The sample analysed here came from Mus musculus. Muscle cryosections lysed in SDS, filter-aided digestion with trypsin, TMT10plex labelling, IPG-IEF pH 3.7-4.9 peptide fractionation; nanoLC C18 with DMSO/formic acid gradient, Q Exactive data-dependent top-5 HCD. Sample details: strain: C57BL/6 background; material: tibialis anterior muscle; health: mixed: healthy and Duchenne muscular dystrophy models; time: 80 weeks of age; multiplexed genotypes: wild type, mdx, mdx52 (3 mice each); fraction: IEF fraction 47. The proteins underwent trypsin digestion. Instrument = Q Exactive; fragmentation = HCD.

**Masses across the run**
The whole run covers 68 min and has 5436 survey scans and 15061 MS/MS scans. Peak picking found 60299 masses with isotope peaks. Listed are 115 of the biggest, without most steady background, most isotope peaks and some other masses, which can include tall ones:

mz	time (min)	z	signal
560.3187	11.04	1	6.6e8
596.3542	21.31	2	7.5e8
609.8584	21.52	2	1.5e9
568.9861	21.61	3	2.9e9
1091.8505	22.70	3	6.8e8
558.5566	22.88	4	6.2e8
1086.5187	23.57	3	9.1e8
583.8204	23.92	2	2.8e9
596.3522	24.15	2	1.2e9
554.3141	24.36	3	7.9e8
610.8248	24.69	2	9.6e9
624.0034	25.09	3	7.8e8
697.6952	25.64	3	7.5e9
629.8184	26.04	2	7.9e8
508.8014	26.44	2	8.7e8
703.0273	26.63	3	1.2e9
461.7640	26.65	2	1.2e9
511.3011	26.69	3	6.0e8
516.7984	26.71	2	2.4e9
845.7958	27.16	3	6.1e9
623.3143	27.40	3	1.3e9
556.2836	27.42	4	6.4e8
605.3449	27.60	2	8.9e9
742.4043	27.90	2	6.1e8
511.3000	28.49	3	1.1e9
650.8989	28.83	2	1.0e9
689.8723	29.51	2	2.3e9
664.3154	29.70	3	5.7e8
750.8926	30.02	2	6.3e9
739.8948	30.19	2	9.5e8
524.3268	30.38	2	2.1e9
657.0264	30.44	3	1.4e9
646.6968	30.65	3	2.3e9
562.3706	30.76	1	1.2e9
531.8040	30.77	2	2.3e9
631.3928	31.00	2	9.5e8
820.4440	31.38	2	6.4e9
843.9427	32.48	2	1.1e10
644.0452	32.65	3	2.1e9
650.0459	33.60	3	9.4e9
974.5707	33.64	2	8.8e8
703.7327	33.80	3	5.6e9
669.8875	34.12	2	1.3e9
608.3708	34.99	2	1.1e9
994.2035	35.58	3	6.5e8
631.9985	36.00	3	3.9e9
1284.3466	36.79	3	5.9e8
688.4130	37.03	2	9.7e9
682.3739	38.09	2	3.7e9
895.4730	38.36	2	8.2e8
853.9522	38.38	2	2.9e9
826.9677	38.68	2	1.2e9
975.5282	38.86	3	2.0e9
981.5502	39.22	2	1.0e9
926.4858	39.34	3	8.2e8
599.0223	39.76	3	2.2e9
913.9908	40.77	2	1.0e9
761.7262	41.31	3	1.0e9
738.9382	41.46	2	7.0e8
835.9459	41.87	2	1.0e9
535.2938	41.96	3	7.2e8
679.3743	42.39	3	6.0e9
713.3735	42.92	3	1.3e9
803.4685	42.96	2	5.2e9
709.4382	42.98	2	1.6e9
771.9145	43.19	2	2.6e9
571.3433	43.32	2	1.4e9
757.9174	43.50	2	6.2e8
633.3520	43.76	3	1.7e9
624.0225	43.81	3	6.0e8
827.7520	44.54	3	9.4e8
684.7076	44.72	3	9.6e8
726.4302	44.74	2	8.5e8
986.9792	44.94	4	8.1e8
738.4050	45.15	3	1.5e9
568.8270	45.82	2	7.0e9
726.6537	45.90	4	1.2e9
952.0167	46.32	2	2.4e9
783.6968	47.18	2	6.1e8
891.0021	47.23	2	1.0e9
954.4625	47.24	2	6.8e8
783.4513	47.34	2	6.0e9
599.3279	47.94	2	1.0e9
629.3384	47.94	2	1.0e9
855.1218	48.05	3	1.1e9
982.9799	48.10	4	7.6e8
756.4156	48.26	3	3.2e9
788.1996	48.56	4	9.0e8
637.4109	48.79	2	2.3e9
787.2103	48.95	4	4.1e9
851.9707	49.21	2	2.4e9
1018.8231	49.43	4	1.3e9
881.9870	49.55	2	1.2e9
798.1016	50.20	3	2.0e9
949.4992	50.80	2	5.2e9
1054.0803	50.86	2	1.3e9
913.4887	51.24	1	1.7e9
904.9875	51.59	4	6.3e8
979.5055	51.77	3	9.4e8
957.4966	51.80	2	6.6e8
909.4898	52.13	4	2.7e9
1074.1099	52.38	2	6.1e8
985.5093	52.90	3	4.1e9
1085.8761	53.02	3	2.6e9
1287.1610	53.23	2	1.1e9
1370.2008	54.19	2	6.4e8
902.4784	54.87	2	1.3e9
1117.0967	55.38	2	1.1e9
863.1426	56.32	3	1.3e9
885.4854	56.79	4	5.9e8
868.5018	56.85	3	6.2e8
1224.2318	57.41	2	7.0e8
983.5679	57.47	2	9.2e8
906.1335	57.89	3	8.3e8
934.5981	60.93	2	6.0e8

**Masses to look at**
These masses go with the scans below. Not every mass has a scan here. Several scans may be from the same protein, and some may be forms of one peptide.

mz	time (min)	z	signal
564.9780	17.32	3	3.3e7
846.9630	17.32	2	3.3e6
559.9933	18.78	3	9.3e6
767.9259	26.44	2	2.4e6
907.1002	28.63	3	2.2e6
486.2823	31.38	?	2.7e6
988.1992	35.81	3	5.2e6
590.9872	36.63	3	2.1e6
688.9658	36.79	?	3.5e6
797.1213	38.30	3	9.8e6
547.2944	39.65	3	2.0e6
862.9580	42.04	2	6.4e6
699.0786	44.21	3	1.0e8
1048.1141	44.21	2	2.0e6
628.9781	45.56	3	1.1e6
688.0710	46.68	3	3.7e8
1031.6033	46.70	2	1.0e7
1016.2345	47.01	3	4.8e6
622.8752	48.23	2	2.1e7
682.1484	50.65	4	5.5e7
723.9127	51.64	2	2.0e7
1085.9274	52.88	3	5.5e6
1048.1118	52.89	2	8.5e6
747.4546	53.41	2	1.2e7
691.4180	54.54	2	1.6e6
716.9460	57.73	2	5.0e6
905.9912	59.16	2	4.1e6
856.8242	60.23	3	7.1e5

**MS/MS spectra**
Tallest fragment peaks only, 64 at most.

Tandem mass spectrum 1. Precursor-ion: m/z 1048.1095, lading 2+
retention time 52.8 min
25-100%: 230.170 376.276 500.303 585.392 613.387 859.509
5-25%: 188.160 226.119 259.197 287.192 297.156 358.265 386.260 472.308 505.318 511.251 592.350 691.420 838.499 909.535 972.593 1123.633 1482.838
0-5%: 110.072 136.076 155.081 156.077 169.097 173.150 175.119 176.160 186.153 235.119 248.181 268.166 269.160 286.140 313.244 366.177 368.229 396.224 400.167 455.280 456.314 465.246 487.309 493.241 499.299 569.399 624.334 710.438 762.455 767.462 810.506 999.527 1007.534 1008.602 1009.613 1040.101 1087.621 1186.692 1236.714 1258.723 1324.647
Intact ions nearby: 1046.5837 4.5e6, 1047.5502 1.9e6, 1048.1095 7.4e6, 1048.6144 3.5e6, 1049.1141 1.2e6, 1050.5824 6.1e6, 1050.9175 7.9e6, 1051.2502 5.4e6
Top candidate: (tmt)-GVNLPGAAVDLPAVSEK(tmt)
Posterior probability: 0.99
Peak annotations: 155.08 PG internal; 169.10 PA internal; 226.12 PGA internal; 230.17 intact tag; 259.20 a1; 268.17 LPG internal; 286.14 AVD internal; 287.19 b1; 297.16 PGAA internal; 358.27 a2; 376.28 y1; 386.26 b2; 396.22 PGAAV internal; 472.31 a3; 487.31 y2-H2O; 500.30 b3; 505.32 y2; 511.25 PGAAVD internal; 585.39 a4; 592.35 y3; 613.39 b4; 691.42 y4; 710.44 b5; 762.46 y5; 767.46 b6; 810.51 a7; 838.50 b7; 859.51 y6; 909.54 b8; 972.59 y7; 1008.60 b9; 1009.61 b9 isotope; 1087.62 y8; 1123.63 b10; 1186.69 y9; 1236.71 b11; 1482.84 y13

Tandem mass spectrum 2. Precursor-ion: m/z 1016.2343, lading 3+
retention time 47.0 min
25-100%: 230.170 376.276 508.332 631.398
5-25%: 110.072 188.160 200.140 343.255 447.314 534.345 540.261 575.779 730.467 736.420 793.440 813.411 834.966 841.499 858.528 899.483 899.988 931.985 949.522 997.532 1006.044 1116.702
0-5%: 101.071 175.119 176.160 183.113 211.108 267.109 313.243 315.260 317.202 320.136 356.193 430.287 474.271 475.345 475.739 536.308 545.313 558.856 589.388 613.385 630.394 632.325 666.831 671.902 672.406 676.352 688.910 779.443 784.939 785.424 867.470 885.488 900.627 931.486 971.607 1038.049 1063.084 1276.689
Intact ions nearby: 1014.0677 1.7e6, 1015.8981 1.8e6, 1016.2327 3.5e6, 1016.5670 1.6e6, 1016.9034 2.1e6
Top candidate: (tmt)-LSLK(tmt)DTPEENM(ox)EVNIQVPSAK(tmt) via the M+1 peak
Posterior probability: 0.99
Peak annotations: 101.07 immonium Q; 230.17 intact tag; 315.26 a1; 343.26 b1; 356.19 NIQ internal; 376.28 y1; 430.29 b2; 447.31 y2; 508.33 b5++; 534.35 y3; 558.86 b6++; 613.39 y4-H2O; 631.40 y4; 671.90 b8++; 672.41 b8++ isotope; 730.47 y5; 736.42 b9++; 784.94 b10-NH3++; 793.44 b10++; 841.50 y6-NH3; 858.53 y6; 900.63 b4; 931.49 b12++; 931.99 b12++ isotope; 971.61 y7; 1038.05 b14++; 1116.70 b6

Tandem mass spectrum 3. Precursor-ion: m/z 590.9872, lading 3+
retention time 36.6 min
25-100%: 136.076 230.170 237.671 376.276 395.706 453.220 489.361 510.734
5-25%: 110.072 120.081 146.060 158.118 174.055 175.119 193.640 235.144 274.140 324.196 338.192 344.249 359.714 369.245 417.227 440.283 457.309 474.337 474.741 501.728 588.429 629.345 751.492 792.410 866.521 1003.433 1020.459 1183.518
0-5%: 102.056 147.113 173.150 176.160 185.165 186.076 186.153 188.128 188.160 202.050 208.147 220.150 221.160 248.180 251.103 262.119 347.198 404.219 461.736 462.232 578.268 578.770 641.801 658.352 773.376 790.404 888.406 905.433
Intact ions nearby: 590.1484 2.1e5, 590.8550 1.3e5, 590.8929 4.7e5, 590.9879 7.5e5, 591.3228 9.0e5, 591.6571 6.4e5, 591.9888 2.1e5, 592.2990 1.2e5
Top candidate: (tmt)-RAW(diox)DDDYVLK(tmt)
Posterior probability: 0.90
Peak annotations: 136.08 immonium Y; 193.64 b1++; 220.15 b2-H2O++; 230.17 intact tag; 338.19 b3++; 376.28 y1; 395.71 b4++; 440.28 b2-NH3; 453.22 b5++; 457.31 b2; 489.36 y2; 501.73 b6-H2O++; 510.73 b6++; 588.43 y3; 641.80 b8++; 658.35 b3-NH3; 751.49 y4; 773.38 b4-NH3; 790.40 b4; 866.52 y5; 888.41 b5-NH3; 905.43 b5; 1003.43 b6-NH3; 1020.46 b6; 1183.52 b7

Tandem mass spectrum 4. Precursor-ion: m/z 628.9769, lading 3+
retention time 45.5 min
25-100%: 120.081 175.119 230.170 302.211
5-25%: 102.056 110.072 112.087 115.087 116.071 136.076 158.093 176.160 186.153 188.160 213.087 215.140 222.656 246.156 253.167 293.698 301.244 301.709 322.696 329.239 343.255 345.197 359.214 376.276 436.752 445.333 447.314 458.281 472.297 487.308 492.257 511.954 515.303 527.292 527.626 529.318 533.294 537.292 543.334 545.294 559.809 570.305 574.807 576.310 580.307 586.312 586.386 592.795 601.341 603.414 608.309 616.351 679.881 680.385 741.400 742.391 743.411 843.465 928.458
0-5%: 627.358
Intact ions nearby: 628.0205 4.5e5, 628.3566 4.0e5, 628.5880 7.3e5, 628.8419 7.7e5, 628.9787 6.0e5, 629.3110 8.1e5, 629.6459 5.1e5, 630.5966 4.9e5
Top candidate: none found

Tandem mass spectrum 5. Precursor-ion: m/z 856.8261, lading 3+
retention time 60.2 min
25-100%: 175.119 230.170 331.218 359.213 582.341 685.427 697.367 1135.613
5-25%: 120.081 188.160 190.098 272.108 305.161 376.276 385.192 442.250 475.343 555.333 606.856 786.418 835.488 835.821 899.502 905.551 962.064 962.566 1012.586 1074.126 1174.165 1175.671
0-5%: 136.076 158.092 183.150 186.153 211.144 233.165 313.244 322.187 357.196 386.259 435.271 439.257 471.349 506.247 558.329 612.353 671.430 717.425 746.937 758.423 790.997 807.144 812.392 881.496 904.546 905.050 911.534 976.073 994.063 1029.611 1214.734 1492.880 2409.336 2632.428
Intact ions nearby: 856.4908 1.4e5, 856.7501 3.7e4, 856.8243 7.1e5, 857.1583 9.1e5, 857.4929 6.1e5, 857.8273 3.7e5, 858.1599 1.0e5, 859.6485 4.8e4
Top candidate: (tmt)-EM(ox)LGSSLIK(tmt)PLLDDFLFR
Posterior probability: 0.99
Peak annotations: 120.08 immonium F; 158.09 y1-NH3; 175.12 y1; 230.17 intact tag; 305.16 y2-NH3; 322.19 y2; 331.22 a1; 359.21 b1; 435.27 y3; 439.26 PLLD internal; 442.25 b2-CH4SO; 506.25 b2; 555.33 b3-CH4SO; 582.34 y4; 612.35 b4-CH4SO; 697.37 y5; 717.43 b9++; 746.94 y10++; 786.42 b6-CH4SO; 812.39 y6; 835.49 precursor-CH4SO+++; 835.82 precursor-CH4SO+++ isotope; 899.50 b7-CH4SO; 994.06 b14++; 1012.59 b8-CH4SO; 1135.61 y9; 1492.88 y10

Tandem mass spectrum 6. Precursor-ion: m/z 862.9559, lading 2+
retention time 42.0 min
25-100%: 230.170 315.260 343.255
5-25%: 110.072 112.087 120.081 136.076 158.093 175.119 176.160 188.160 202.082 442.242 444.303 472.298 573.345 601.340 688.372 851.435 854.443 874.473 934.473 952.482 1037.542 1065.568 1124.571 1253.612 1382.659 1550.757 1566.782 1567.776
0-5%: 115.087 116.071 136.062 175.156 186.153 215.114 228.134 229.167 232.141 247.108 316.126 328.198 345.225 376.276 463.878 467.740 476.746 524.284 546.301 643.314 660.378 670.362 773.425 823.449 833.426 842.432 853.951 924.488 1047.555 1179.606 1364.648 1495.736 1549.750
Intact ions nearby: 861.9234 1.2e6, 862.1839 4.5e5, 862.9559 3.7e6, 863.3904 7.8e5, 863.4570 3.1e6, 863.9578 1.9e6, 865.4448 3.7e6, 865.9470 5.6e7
Top candidate: (tmt)-IEESYTLNSNLGR
Posterior probability: 0.99
Peak annotations: 112.09 immonium R-NH3; 136.08 immonium Y; 158.09 y1-NH3; 175.12 y1; 202.08 NS internal; 215.11 y2-NH3; 228.13 LN internal; 230.17 intact tag; 232.14 y2; 315.26 a1; 316.13 NSN internal; 328.20 y3-NH3; 343.26 b1; 345.23 y3; 442.24 y4-NH3; 444.30 a2; 472.30 b2; 546.30 y5; 573.35 a3; 601.34 b3; 643.31 y6-NH3; 660.38 a4; 670.36 b4-H2O; 688.37 b4; 773.43 y7; 833.43 b5-H2O; 851.44 b5; 853.95 precursor-H2O++; 854.44 precursor-NH3++; 874.47 y8; 924.49 a6; 934.47 b6-H2O; 952.48 b6; 1037.54 y9; 1047.56 b7-H2O; 1065.57 b7; 1124.57 y10; 1179.61 b8; 1253.61 y11; 1364.65 y12-H2O; 1382.66 y12

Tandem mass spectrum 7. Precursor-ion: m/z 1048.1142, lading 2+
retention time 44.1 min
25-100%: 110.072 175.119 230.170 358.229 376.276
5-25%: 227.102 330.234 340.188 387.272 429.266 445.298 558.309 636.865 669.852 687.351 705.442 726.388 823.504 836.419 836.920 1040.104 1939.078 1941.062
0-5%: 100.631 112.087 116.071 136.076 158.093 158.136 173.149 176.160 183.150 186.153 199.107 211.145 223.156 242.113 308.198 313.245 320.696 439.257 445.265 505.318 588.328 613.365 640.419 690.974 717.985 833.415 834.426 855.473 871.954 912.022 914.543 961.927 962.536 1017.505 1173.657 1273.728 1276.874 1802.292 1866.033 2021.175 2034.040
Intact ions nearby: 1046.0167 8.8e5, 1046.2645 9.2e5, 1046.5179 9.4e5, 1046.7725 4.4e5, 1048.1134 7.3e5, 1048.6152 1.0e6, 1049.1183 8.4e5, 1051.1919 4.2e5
Top candidate: (tmt)-QAEEEK(tmt)VPLPELVR
Posterior probability: 0.99
Peak annotations: 112.09 immonium R-NH3; 158.09 y1-NH3; 175.12 y1; 230.17 intact tag; 308.20 PLP internal; 330.23 a1; 340.19 LPE internal; 358.23 b1; 387.27 y3; 429.27 b2; 439.26 PELV internal; 558.31 b3; 613.37 y5; 636.87 b7++; 640.42 y9++; 687.35 b4; 823.50 y7; 1173.66 b6

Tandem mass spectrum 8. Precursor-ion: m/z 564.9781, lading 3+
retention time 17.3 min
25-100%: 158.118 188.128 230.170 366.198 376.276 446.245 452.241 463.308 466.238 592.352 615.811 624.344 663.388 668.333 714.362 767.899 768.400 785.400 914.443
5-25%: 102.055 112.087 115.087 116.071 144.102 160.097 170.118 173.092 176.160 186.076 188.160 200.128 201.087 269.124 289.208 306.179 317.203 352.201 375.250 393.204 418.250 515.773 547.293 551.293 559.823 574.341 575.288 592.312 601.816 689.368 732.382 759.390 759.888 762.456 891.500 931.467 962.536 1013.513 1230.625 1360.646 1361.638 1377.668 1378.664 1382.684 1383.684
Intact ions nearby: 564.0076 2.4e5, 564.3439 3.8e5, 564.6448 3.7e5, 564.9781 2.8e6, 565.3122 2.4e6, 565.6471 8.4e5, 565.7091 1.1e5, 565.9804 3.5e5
Top candidate: (tmt)-SEERAEVAESK(tmt)
Posterior probability: 0.99
Peak annotations: 102.06 immonium E; 112.09 immonium R-NH3; 173.09 AE-CO internal; 201.09 AE internal; 230.17 intact tag; 289.21 a1; 317.20 b1; 366.20 b4++; 376.28 y1; 393.20 b5-NH3++; 418.25 a2; 446.25 b2; 463.31 y2; 466.24 b6++; 515.77 b7++; 547.29 a3; 551.29 b8++; 559.82 y8++; 574.34 y3-H2O; 575.29 b3; 592.35 y3; 615.81 b9++; 624.34 y9++; 663.39 y4; 714.36 b4-NH3; 762.46 y5; 785.40 b5-NH3; 891.50 y6; 914.44 b6-NH3; 931.47 b6; 962.54 y7; 1013.51 b7-NH3; 1230.63 b9

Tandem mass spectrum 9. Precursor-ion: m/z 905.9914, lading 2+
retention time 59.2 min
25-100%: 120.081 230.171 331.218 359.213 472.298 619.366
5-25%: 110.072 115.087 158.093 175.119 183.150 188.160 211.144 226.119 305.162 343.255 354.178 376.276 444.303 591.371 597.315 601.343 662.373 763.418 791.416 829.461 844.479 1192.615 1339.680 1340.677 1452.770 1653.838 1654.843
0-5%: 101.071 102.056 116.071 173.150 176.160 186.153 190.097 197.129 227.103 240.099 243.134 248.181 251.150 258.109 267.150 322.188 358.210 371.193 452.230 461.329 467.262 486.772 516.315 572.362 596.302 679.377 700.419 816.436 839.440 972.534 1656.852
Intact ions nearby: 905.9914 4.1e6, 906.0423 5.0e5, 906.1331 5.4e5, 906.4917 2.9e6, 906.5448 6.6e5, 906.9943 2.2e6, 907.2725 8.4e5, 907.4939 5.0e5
Top candidate: (tmt)-ELFPQQLEQFFR
Posterior probability: 0.99
Peak annotations: 101.07 immonium Q; 102.06 immonium E; 120.08 immonium F; 158.09 y1-NH3; 175.12 y1; 226.12 PQ internal; 230.17 intact tag; 240.10 EQ-H2O internal; 243.13 LE internal; 258.11 EQ internal; 305.16 y2-NH3; 322.19 y2; 331.22 a1; 354.18 PQQ internal; 359.21 b1; 371.19 QLE internal; 444.30 a2; 452.23 y3-NH3; 467.26 PQQL internal; 472.30 b2; 591.37 a3; 596.30 PQQLE internal; 597.32 y4; 619.37 b3; 839.44 y6; 844.48 b5; 972.53 b6; 1192.62 y9; 1339.68 y10; 1340.68 y10 isotope; 1452.77 y11

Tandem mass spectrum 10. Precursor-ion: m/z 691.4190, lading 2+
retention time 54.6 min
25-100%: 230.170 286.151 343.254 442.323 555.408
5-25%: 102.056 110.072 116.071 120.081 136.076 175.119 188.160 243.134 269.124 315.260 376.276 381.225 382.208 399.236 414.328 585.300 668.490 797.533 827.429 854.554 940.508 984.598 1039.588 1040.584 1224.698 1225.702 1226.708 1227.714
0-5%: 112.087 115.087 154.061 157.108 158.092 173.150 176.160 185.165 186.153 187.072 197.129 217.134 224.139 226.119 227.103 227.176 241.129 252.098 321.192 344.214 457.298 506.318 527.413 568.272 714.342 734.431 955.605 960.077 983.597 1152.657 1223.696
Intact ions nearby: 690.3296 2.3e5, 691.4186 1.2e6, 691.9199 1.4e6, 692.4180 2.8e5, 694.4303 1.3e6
Top candidate: (tmt)-LVILEGELE(-h2o)R
Posterior probability: 0.90
Peak annotations: 102.06 immonium E; 112.09 immonium R-NH3; 157.11 y1-H2O; 158.09 y1-NH3; 175.12 y1; 187.07 EG internal; 227.18 IL internal; 230.17 intact tag; 243.13 LE internal; 269.12 y2-NH3; 286.15 y2; 315.26 a1; 343.25 b1; 381.23 y3-H2O; 382.21 y3-NH3; 399.24 y3; 414.33 a2; 442.32 b2; 527.41 a3; 555.41 b3; 568.27 y5-NH3; 585.30 y5; 668.49 b4; 714.34 y6; 797.53 b5; 827.43 y7; 854.55 b6; 940.51 y8; 955.61 a7; 983.60 b7; 1039.59 y9; 1040.58 y9 isotope

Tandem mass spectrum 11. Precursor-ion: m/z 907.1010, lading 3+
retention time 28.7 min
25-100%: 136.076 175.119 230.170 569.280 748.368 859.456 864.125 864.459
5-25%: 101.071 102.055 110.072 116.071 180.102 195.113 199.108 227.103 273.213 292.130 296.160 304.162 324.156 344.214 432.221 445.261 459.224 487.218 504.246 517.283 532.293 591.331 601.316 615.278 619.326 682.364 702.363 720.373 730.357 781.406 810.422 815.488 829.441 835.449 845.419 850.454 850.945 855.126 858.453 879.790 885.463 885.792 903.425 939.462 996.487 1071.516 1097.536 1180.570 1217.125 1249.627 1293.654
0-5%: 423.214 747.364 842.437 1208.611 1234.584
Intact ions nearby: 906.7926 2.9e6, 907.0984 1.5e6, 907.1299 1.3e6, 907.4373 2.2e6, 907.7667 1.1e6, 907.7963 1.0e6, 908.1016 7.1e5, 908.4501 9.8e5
Top candidate: (tmt)-NTSSEPPEYQLM(ox)TGEQIHQER
Posterior probability: 0.99
Peak annotations: 101.07 immonium Q; 102.06 immonium E; 110.07 immonium H; 136.08 immonium Y; 175.12 y1; 195.11 PP internal; 199.11 EP-CO internal; 227.10 EP internal; 230.17 intact tag; 292.13 YQ internal; 304.16 y2; 324.16 EPP internal; 344.21 b1; 432.22 y3; 445.26 b2; 487.22 PPEY internal; 532.29 b3; 569.28 y4; 591.33 a4; 601.32 b4-H2O; 615.28 PPEYQ internal; 619.33 b4; 682.36 y5; 720.37 a5; 730.36 b5-H2O; 748.37 b5; 810.42 y6; 845.42 b6; 939.46 y7; 996.49 y8; 1071.52 b8; 1097.54 y9; 1180.57 y10-CH4SO; 1234.58 b9; 1293.65 y11-CH4SO

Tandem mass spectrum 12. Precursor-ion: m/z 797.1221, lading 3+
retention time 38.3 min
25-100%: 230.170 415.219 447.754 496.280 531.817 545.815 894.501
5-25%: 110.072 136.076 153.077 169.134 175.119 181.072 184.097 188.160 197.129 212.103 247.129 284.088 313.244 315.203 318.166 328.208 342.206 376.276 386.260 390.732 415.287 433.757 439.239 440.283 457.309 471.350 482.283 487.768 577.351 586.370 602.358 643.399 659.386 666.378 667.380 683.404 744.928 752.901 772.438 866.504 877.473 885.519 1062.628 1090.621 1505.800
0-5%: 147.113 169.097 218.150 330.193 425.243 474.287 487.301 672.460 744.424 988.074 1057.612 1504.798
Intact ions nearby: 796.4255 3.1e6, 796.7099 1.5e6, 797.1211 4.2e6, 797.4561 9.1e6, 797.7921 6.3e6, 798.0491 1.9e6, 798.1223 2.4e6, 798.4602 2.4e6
Top candidate: (tmt)-ARPEPNPVIEGDLK(succ)PAK(tmt)
Posterior probability: 0.80
Next best: another sequence or form (prob. 0.20)
Peak annotations: 230.17 intact tag; 342.21 b4++; 376.28 y1; 390.73 b5++; 439.24 b6-NH3++; 440.28 b2-NH3; 447.75 b6++; 457.31 b2; 487.77 b7-NH3++; 496.28 b7++; 545.82 b8++; 602.36 b9++; 666.38 b4-NH3; 683.40 b4; 752.90 b12++; 866.50 a6; 877.47 b6-NH3; 894.50 b6; 1057.61 y7; 1062.63 a8; 1090.62 b8; 1504.80 b12; 1505.80 b12 isotope

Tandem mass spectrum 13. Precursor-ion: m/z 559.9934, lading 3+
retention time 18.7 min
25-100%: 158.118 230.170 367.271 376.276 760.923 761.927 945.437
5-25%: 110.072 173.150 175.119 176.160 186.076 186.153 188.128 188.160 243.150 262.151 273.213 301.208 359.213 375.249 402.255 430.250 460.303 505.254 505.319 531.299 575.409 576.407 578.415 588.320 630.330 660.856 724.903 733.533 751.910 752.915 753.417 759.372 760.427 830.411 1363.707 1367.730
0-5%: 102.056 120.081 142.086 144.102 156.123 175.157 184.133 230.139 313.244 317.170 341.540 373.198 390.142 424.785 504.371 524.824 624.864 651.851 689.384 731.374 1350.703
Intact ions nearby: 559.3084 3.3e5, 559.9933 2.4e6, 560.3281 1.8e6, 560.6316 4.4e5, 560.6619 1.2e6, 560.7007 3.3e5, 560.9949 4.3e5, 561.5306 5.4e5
Top candidate: none found

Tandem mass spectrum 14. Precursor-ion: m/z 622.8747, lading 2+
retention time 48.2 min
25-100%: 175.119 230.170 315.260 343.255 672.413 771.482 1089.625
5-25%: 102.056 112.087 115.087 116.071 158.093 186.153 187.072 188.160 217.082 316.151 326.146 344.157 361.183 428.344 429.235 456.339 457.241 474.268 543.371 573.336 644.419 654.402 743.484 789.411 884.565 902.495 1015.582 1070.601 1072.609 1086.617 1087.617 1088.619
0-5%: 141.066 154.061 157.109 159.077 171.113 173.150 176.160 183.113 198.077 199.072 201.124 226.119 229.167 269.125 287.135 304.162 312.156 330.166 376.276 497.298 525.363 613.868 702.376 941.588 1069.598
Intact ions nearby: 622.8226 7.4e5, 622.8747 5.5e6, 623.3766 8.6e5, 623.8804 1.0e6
Top candidate: (tmt)-LISEVIGER
Posterior probability: 0.99
Peak annotations: 102.06 immonium E; 112.09 immonium R-NH3; 157.11 y1-H2O; 158.09 y1-NH3; 159.08 GE-CO internal; 171.11 IG internal; 175.12 y1; 183.11 IS-H2O internal; 187.07 GE internal; 199.07 SE-H2O internal; 201.12 IS internal; 217.08 SE internal; 230.17 intact tag; 287.14 y2-NH3; 304.16 y2; 312.16 ISE-H2O internal; 315.26 a1; 316.15 SEV internal; 330.17 ISE internal; 343.26 b1; 344.16 y3-NH3; 361.18 y3; 428.34 a2; 429.24 ISEV internal; 456.34 b2; 457.24 y4-NH3; 474.27 y4; 525.36 b3-H2O; 543.37 b3; 573.34 y5; 613.87 precursor-H2O++; 644.42 a4; 654.40 b4-H2O; 672.41 b4; 702.38 y6; 743.48 a5; 771.48 b5; 789.41 y7; 884.57 b6; 902.50 y8; 941.59 b7

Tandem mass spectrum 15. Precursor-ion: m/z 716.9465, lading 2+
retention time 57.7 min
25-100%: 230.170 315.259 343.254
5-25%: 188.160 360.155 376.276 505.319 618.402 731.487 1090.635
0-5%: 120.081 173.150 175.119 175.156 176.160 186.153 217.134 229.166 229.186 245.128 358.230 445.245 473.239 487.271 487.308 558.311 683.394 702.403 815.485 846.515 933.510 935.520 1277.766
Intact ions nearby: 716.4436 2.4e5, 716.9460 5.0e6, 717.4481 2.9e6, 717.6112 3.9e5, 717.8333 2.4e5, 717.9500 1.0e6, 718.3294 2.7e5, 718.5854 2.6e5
Top candidate: (tmt)-IPFDLLEK(tmt)
Posterior probability: 0.99
Peak annotations: 120.08 immonium F; 217.13 PF-CO internal; 230.17 intact tag; 245.13 PF internal; 315.26 a1; 343.25 b1; 360.16 PFD internal; 376.28 y1; 473.24 PFDL internal; 487.31 y2-H2O; 505.32 y2; 618.40 y3; 702.40 b4; 731.49 y4; 815.49 b5; 846.52 y5; 1090.64 y7

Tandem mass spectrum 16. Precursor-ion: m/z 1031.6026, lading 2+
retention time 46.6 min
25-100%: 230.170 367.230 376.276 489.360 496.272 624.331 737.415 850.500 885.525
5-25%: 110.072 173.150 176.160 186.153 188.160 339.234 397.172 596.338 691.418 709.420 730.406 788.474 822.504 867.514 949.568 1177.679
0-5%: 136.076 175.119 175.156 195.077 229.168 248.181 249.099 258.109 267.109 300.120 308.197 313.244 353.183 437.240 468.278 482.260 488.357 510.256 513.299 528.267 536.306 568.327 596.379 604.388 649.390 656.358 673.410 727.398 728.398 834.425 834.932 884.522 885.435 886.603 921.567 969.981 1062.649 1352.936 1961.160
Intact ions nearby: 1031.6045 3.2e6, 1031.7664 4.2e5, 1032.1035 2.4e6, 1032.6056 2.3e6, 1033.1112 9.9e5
Top candidate: (tmt)-HEQILVLDPPSDLK(tmt)
Posterior probability: 0.99
Peak annotations: 110.07 immonium H; 230.17 intact tag; 258.11 EQ internal; 300.12 PSD internal; 339.23 a1; 367.23 b1; 376.28 y1; 397.17 DPPS internal; 468.28 a2; 489.36 y2; 496.27 b2; 510.26 PPSDL internal; 596.34 a3; 604.39 y3; 624.33 b3; 673.41 y4-H2O; 691.42 y4; 709.42 a4; 737.42 b4; 788.47 y5; 822.50 a5; 850.50 b5; 867.51 y6-H2O; 885.53 y6; 921.57 a6; 949.57 b6; 1062.65 b7; 1177.68 b8

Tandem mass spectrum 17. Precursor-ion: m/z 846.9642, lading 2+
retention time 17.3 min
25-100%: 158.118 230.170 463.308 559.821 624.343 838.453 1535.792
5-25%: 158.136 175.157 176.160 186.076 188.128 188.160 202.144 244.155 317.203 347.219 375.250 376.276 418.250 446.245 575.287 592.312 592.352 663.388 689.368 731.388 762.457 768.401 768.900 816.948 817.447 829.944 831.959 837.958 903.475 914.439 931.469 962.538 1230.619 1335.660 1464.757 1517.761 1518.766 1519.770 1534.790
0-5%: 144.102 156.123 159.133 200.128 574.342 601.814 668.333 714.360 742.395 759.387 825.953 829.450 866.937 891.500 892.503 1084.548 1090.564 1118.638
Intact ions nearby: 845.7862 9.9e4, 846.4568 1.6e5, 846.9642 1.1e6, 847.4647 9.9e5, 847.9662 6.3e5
Same neutral mass as scan 8, at another charge and at about the same time. Shared peaks include scan 8's y2, y3, y4, y5, y6, y7, y8++ and y9++.
Top candidate: (tmt)-SEERAEVAESK(tmt)
Posterior probability: 0.99
Peak annotations: 230.17 intact tag; 317.20 b1; 376.28 y1; 418.25 a2; 446.25 b2; 463.31 y2; 559.82 y8++; 574.34 y3-H2O; 575.29 b3; 592.35 y3; 624.34 y9++; 663.39 y4; 714.36 b4-NH3; 731.39 b4; 762.46 y5; 837.96 precursor-H2O++; 838.45 precursor-NH3++; 891.50 y6; 892.50 y6 isotope; 903.48 a6; 914.44 b6-NH3; 931.47 b6; 962.54 y7; 1084.55 b8-NH3; 1118.64 y8; 1230.62 b9

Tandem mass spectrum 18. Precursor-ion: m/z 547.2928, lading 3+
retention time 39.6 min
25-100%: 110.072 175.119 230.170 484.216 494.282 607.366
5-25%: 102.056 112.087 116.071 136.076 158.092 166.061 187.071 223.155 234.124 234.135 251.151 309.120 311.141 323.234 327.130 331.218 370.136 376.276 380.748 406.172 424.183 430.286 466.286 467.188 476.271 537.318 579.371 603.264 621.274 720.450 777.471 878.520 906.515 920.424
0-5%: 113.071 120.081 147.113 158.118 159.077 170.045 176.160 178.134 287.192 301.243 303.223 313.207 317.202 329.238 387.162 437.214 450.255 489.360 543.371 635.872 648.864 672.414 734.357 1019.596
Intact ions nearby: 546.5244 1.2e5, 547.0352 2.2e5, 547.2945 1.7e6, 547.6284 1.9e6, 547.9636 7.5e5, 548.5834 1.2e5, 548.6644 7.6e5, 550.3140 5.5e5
Top candidate: (tmt)-TYIIGELHPDD(-h2o)R
Posterior probability: 0.45
Next best: (tmt)-TYIIGELHPD(-h2o)DR (prob. 0.45)
The fragments leave the site open.
Peak annotations for the leading candidate: 102.06 immonium E; 110.07 immonium H; 112.09 immonium R-NH3; 136.08 immonium Y; 158.09 y1-NH3; 159.08 GE-CO internal; 175.12 y1; 187.07 GE internal; 223.16 LH-CO internal; 230.17 intact tag; 251.15 LH internal; 303.22 a1; 311.14 y5++; 331.22 b1; 370.14 y3-NH3; 387.16 y3; 437.21 GELH internal; 466.29 a2; 467.19 y4-NH3; 476.27 b2-H2O; 484.22 y4; 494.28 b2; 579.37 a3; 603.26 y5-H2O; 607.37 b3; 621.27 y5; 720.45 b4; 734.36 y6; 777.47 b5; 878.52 a6; 906.52 b6; 920.42 y8; 1019.60 b7

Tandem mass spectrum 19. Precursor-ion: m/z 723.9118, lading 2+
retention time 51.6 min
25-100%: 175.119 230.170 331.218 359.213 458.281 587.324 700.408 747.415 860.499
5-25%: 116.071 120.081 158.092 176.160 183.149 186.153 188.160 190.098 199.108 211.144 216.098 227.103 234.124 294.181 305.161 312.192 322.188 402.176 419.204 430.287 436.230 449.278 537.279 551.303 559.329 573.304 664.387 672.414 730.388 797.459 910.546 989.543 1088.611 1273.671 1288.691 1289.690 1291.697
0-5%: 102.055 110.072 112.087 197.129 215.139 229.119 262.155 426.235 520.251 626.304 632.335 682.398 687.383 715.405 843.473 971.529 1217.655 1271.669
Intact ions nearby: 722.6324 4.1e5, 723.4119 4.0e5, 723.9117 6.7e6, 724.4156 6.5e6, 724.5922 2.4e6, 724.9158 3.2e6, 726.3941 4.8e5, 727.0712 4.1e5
Top candidate: (tmt)-EVELPLTNFR
Posterior probability: 0.99
Peak annotations: 102.06 immonium E; 112.09 immonium R-NH3; 120.08 immonium F; 158.09 y1-NH3; 175.12 y1; 183.15 LP-CO internal; 197.13 LT-H2O internal; 211.14 LP internal; 215.14 LT internal; 216.10 TN internal; 229.12 VE internal; 230.17 intact tag; 294.18 PLT-H2O internal; 305.16 y2-NH3; 312.19 PLT internal; 322.19 y2; 331.22 a1; 359.21 b1; 419.20 y3-NH3; 426.24 PLTN internal; 430.29 a2; 436.23 y3; 458.28 b2; 520.25 y4-NH3; 537.28 y4; 559.33 a3; 573.30 PLTNF internal; 587.32 b3; 672.41 a4; 682.40 b4-H2O; 700.41 b4; 715.41 precursor-NH3++; 730.39 y6-NH3; 747.42 y6; 797.46 b5; 843.47 y7-NH3; 860.50 y7; 910.55 b6; 971.53 y8-H2O; 989.54 y8; 1088.61 y9

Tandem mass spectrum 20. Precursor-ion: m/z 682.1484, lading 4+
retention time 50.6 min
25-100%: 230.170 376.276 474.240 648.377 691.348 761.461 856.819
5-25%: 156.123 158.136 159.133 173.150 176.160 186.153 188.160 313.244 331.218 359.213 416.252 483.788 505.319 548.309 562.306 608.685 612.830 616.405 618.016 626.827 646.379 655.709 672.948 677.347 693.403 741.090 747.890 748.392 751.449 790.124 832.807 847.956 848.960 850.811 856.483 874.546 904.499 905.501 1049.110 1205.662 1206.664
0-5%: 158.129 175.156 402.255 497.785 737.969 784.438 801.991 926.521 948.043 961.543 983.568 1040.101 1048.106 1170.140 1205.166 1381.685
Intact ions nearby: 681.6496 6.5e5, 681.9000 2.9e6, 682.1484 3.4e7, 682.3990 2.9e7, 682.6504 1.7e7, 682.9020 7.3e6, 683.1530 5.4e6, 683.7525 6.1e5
Top candidate: (tmt)-EDK(tmt)YEEEIK(tmt)LLE(me)EK(tmt)
Posterior probability: 0.90
Peak annotations: 230.17 intact tag; 331.22 a1; 359.21 b1; 376.28 y1; 416.25 b3++; 474.24 b2; 497.79 b4++; 505.32 y2; 562.31 b5++; 616.41 y6++; 618.02 b9+++; 626.83 b6++; 648.38 y3; 655.71 b10+++; 672.95 y7++; 691.35 b7++; 693.40 b11+++; 741.09 b12+++; 747.89 b8++; 748.39 b8++ isotope; 751.45 y12+++; 761.46 y4; 801.99 y9++; 874.55 y5; 926.52 b9++; 948.04 y11++; 1381.69 b7

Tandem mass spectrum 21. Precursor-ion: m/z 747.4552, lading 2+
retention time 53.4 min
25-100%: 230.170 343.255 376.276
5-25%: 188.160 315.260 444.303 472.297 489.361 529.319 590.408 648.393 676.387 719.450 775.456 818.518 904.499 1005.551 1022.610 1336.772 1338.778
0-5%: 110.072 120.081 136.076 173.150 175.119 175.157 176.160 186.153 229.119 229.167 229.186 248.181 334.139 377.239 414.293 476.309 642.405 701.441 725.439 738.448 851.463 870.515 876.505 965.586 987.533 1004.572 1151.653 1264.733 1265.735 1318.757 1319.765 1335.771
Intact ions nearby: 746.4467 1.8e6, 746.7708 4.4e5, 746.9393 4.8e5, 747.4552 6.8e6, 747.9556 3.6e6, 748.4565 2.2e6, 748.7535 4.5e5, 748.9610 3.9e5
Top candidate: (tmt)-IEGFVETLK(tmt)
Posterior probability: 0.99
Peak annotations: 120.08 immonium F; 229.12 VE internal; 230.17 intact tag; 315.26 a1; 334.14 EGF internal; 343.26 b1; 376.28 y1; 444.30 a2; 472.30 b2; 489.36 y2; 529.32 b3; 590.41 y3; 648.39 a4; 676.39 b4; 701.44 y4-H2O; 719.45 y4; 738.45 precursor-H2O++; 775.46 b5; 818.52 y5; 876.51 a6; 904.50 b6; 965.59 y6; 987.53 b7-H2O; 1005.55 b7; 1022.61 y7; 1151.65 y8

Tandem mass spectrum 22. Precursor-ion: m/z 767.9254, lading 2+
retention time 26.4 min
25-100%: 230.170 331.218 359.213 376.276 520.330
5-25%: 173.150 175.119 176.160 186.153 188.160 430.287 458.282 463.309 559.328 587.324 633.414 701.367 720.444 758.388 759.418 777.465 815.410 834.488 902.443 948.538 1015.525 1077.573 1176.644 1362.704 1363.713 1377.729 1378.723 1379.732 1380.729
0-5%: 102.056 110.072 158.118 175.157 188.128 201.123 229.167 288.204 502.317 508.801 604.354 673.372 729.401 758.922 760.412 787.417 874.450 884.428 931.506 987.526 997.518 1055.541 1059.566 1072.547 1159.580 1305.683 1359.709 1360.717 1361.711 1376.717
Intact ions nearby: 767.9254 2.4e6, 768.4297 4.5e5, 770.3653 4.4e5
Top candidate: (tmt)-EVENGGSLGSK(tmt)
Posterior probability: 0.99
Peak annotations: 102.06 immonium E; 201.12 SL internal; 230.17 intact tag; 331.22 a1; 359.21 b1; 376.28 y1; 430.29 a2; 458.28 b2; 463.31 y2; 502.32 y3-H2O; 520.33 y3; 559.33 a3; 587.32 b3; 633.41 y4; 673.37 a4; 701.37 b4; 720.44 y5; 758.39 b5; 758.92 precursor-H2O++; 759.42 precursor-NH3++; 777.47 y6; 787.42 a6; 815.41 b6; 834.49 y7; 874.45 a7; 884.43 b7-H2O; 902.44 b7; 931.51 y8-NH3; 948.54 y8; 987.53 a8; 997.52 b8-H2O; 1015.53 b8; 1059.57 y9-H2O; 1072.55 b9; 1077.57 y9; 1159.58 b10; 1176.64 y10

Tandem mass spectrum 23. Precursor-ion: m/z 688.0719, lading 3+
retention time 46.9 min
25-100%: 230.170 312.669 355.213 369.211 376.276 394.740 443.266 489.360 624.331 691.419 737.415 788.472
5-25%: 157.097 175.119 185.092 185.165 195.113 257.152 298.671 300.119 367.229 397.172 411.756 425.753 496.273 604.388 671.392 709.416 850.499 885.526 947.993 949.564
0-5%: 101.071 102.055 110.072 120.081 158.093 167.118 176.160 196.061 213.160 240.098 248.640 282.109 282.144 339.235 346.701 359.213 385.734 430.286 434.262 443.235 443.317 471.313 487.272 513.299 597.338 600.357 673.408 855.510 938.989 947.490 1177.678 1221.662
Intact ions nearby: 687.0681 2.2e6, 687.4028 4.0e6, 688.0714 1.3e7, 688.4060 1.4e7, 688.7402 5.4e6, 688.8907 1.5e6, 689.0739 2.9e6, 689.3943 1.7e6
Same neutral mass as scan 16, at another charge and at about the same time. The peaks in common include that scan's b6, b8, y1, y2, y3, y4, y5 and y6.
Top candidate: (tmt)-HEQILVLDPPSDLK(tmt)
Posterior probability: 0.99
Peak annotations: 101.07 immonium Q; 102.06 immonium E; 110.07 immonium H; 157.10 PS-CO internal; 167.12 PP-CO internal; 185.09 PS internal; 185.17 LV-CO internal; 195.11 PP internal; 213.16 LV internal; 230.17 intact tag; 248.64 b2++; 282.11 PSD-H2O internal; 282.14 PPS internal; 300.12 PSD internal; 312.67 b3++; 339.24 a1; 367.23 b1; 369.21 b4++; 376.28 y1; 385.73 y5-H2O++; 394.74 y5++; 397.17 DPPS internal; 425.75 b5++; 434.26 y6-H2O++; 443.27 y6++; 489.36 y2; 496.27 b2; 604.39 y3; 624.33 b3; 673.41 y4-H2O; 691.42 y4; 709.42 a4; 737.42 b4; 788.47 y5; 850.50 b5; 885.53 y6; 949.56 b6; 1177.68 b8

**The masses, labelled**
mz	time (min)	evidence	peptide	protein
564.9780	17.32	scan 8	(tmt)-SEERAEVAESK(tmt)	Tpm2
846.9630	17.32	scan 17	(tmt)-SEERAEVAESK(tmt)	Tpm2
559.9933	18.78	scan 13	not assigned	-
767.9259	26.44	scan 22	(tmt)-EVENGGSLGSK(tmt)	Pkm
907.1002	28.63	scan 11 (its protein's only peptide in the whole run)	(tmt)-NTSSEPPEYQLM(ox)TGEQIHQER	Mtif3 (rests on one peptide)
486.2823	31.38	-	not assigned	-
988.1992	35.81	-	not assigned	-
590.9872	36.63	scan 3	(tmt)-RAW(diox)DDDYVLK(tmt)	Hectd1
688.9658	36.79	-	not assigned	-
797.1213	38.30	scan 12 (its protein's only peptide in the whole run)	(tmt)-ARPEPNPVIEGDLK(succ)PAK(tmt) (uncertain)	Ndufa8, if the peptide is right (rests on one peptide)
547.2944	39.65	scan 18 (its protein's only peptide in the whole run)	(tmt)-TYIIGELHPDD(-h2o)R (site uncertain)	Cyb5a (rests on one peptide)
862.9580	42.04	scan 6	(tmt)-IEESYTLNSNLGR	Serpinb1a
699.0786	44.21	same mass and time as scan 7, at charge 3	(tmt)-QAEEEK(tmt)VPLPELVR	Usp5
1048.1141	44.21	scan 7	(tmt)-QAEEEK(tmt)VPLPELVR	Usp5
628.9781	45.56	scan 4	not assigned	-
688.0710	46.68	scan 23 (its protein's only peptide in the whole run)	(tmt)-HEQILVLDPPSDLK(tmt)	Vapa (rests on one peptide)
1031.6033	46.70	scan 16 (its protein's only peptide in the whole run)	(tmt)-HEQILVLDPPSDLK(tmt)	Vapa (rests on one peptide)
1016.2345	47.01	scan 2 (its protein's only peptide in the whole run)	(tmt)-LSLK(tmt)DTPEENM(ox)EVNIQVPSAK(tmt) via the M+1 peak	Ahnak2 (rests on one peptide)
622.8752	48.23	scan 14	(tmt)-LISEVIGER	Gpd1
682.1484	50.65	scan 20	(tmt)-EDK(tmt)YEEEIK(tmt)LLE(me)EK(tmt)	Tpm2
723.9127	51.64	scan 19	(tmt)-EVELPLTNFR	Hectd1
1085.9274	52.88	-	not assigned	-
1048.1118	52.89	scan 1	(tmt)-GVNLPGAAVDLPAVSEK(tmt)	Pkm
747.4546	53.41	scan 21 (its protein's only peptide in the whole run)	(tmt)-IEGFVETLK(tmt)	Eif2b2 (rests on one peptide)
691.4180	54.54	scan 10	(tmt)-LVILEGELE(-h2o)R	Tpm2
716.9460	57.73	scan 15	(tmt)-IPFDLLEK(tmt)	Gigyf2
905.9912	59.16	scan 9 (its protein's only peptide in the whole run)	(tmt)-ELFPQQLEQFFR	Ca14 (rests on one peptide)
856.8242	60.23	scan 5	(tmt)-EM(ox)LGSSLIK(tmt)PLLDDFLFR	Usp24

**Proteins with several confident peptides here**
- Scans 1 and 22: 2 peptides of Pyruvate kinase PKM (Pkm, P52480). These scans cover residues 196-206 and 208-224 of its 531 residues.
- Scans 3 and 19: 2 peptides of E3 ubiquitin-protein ligase HECTD1 (Hectd1, Q69ZR2). These scans cover residues 1764-1773 and 1836-1845 of its 2618 residues.
- Scans 8, 10, 17 and 20: 3 peptides of Tropomyosin beta chain (Tpm2, P58774). These scans cover residues 169-189 and 218-231 of its 284 residues.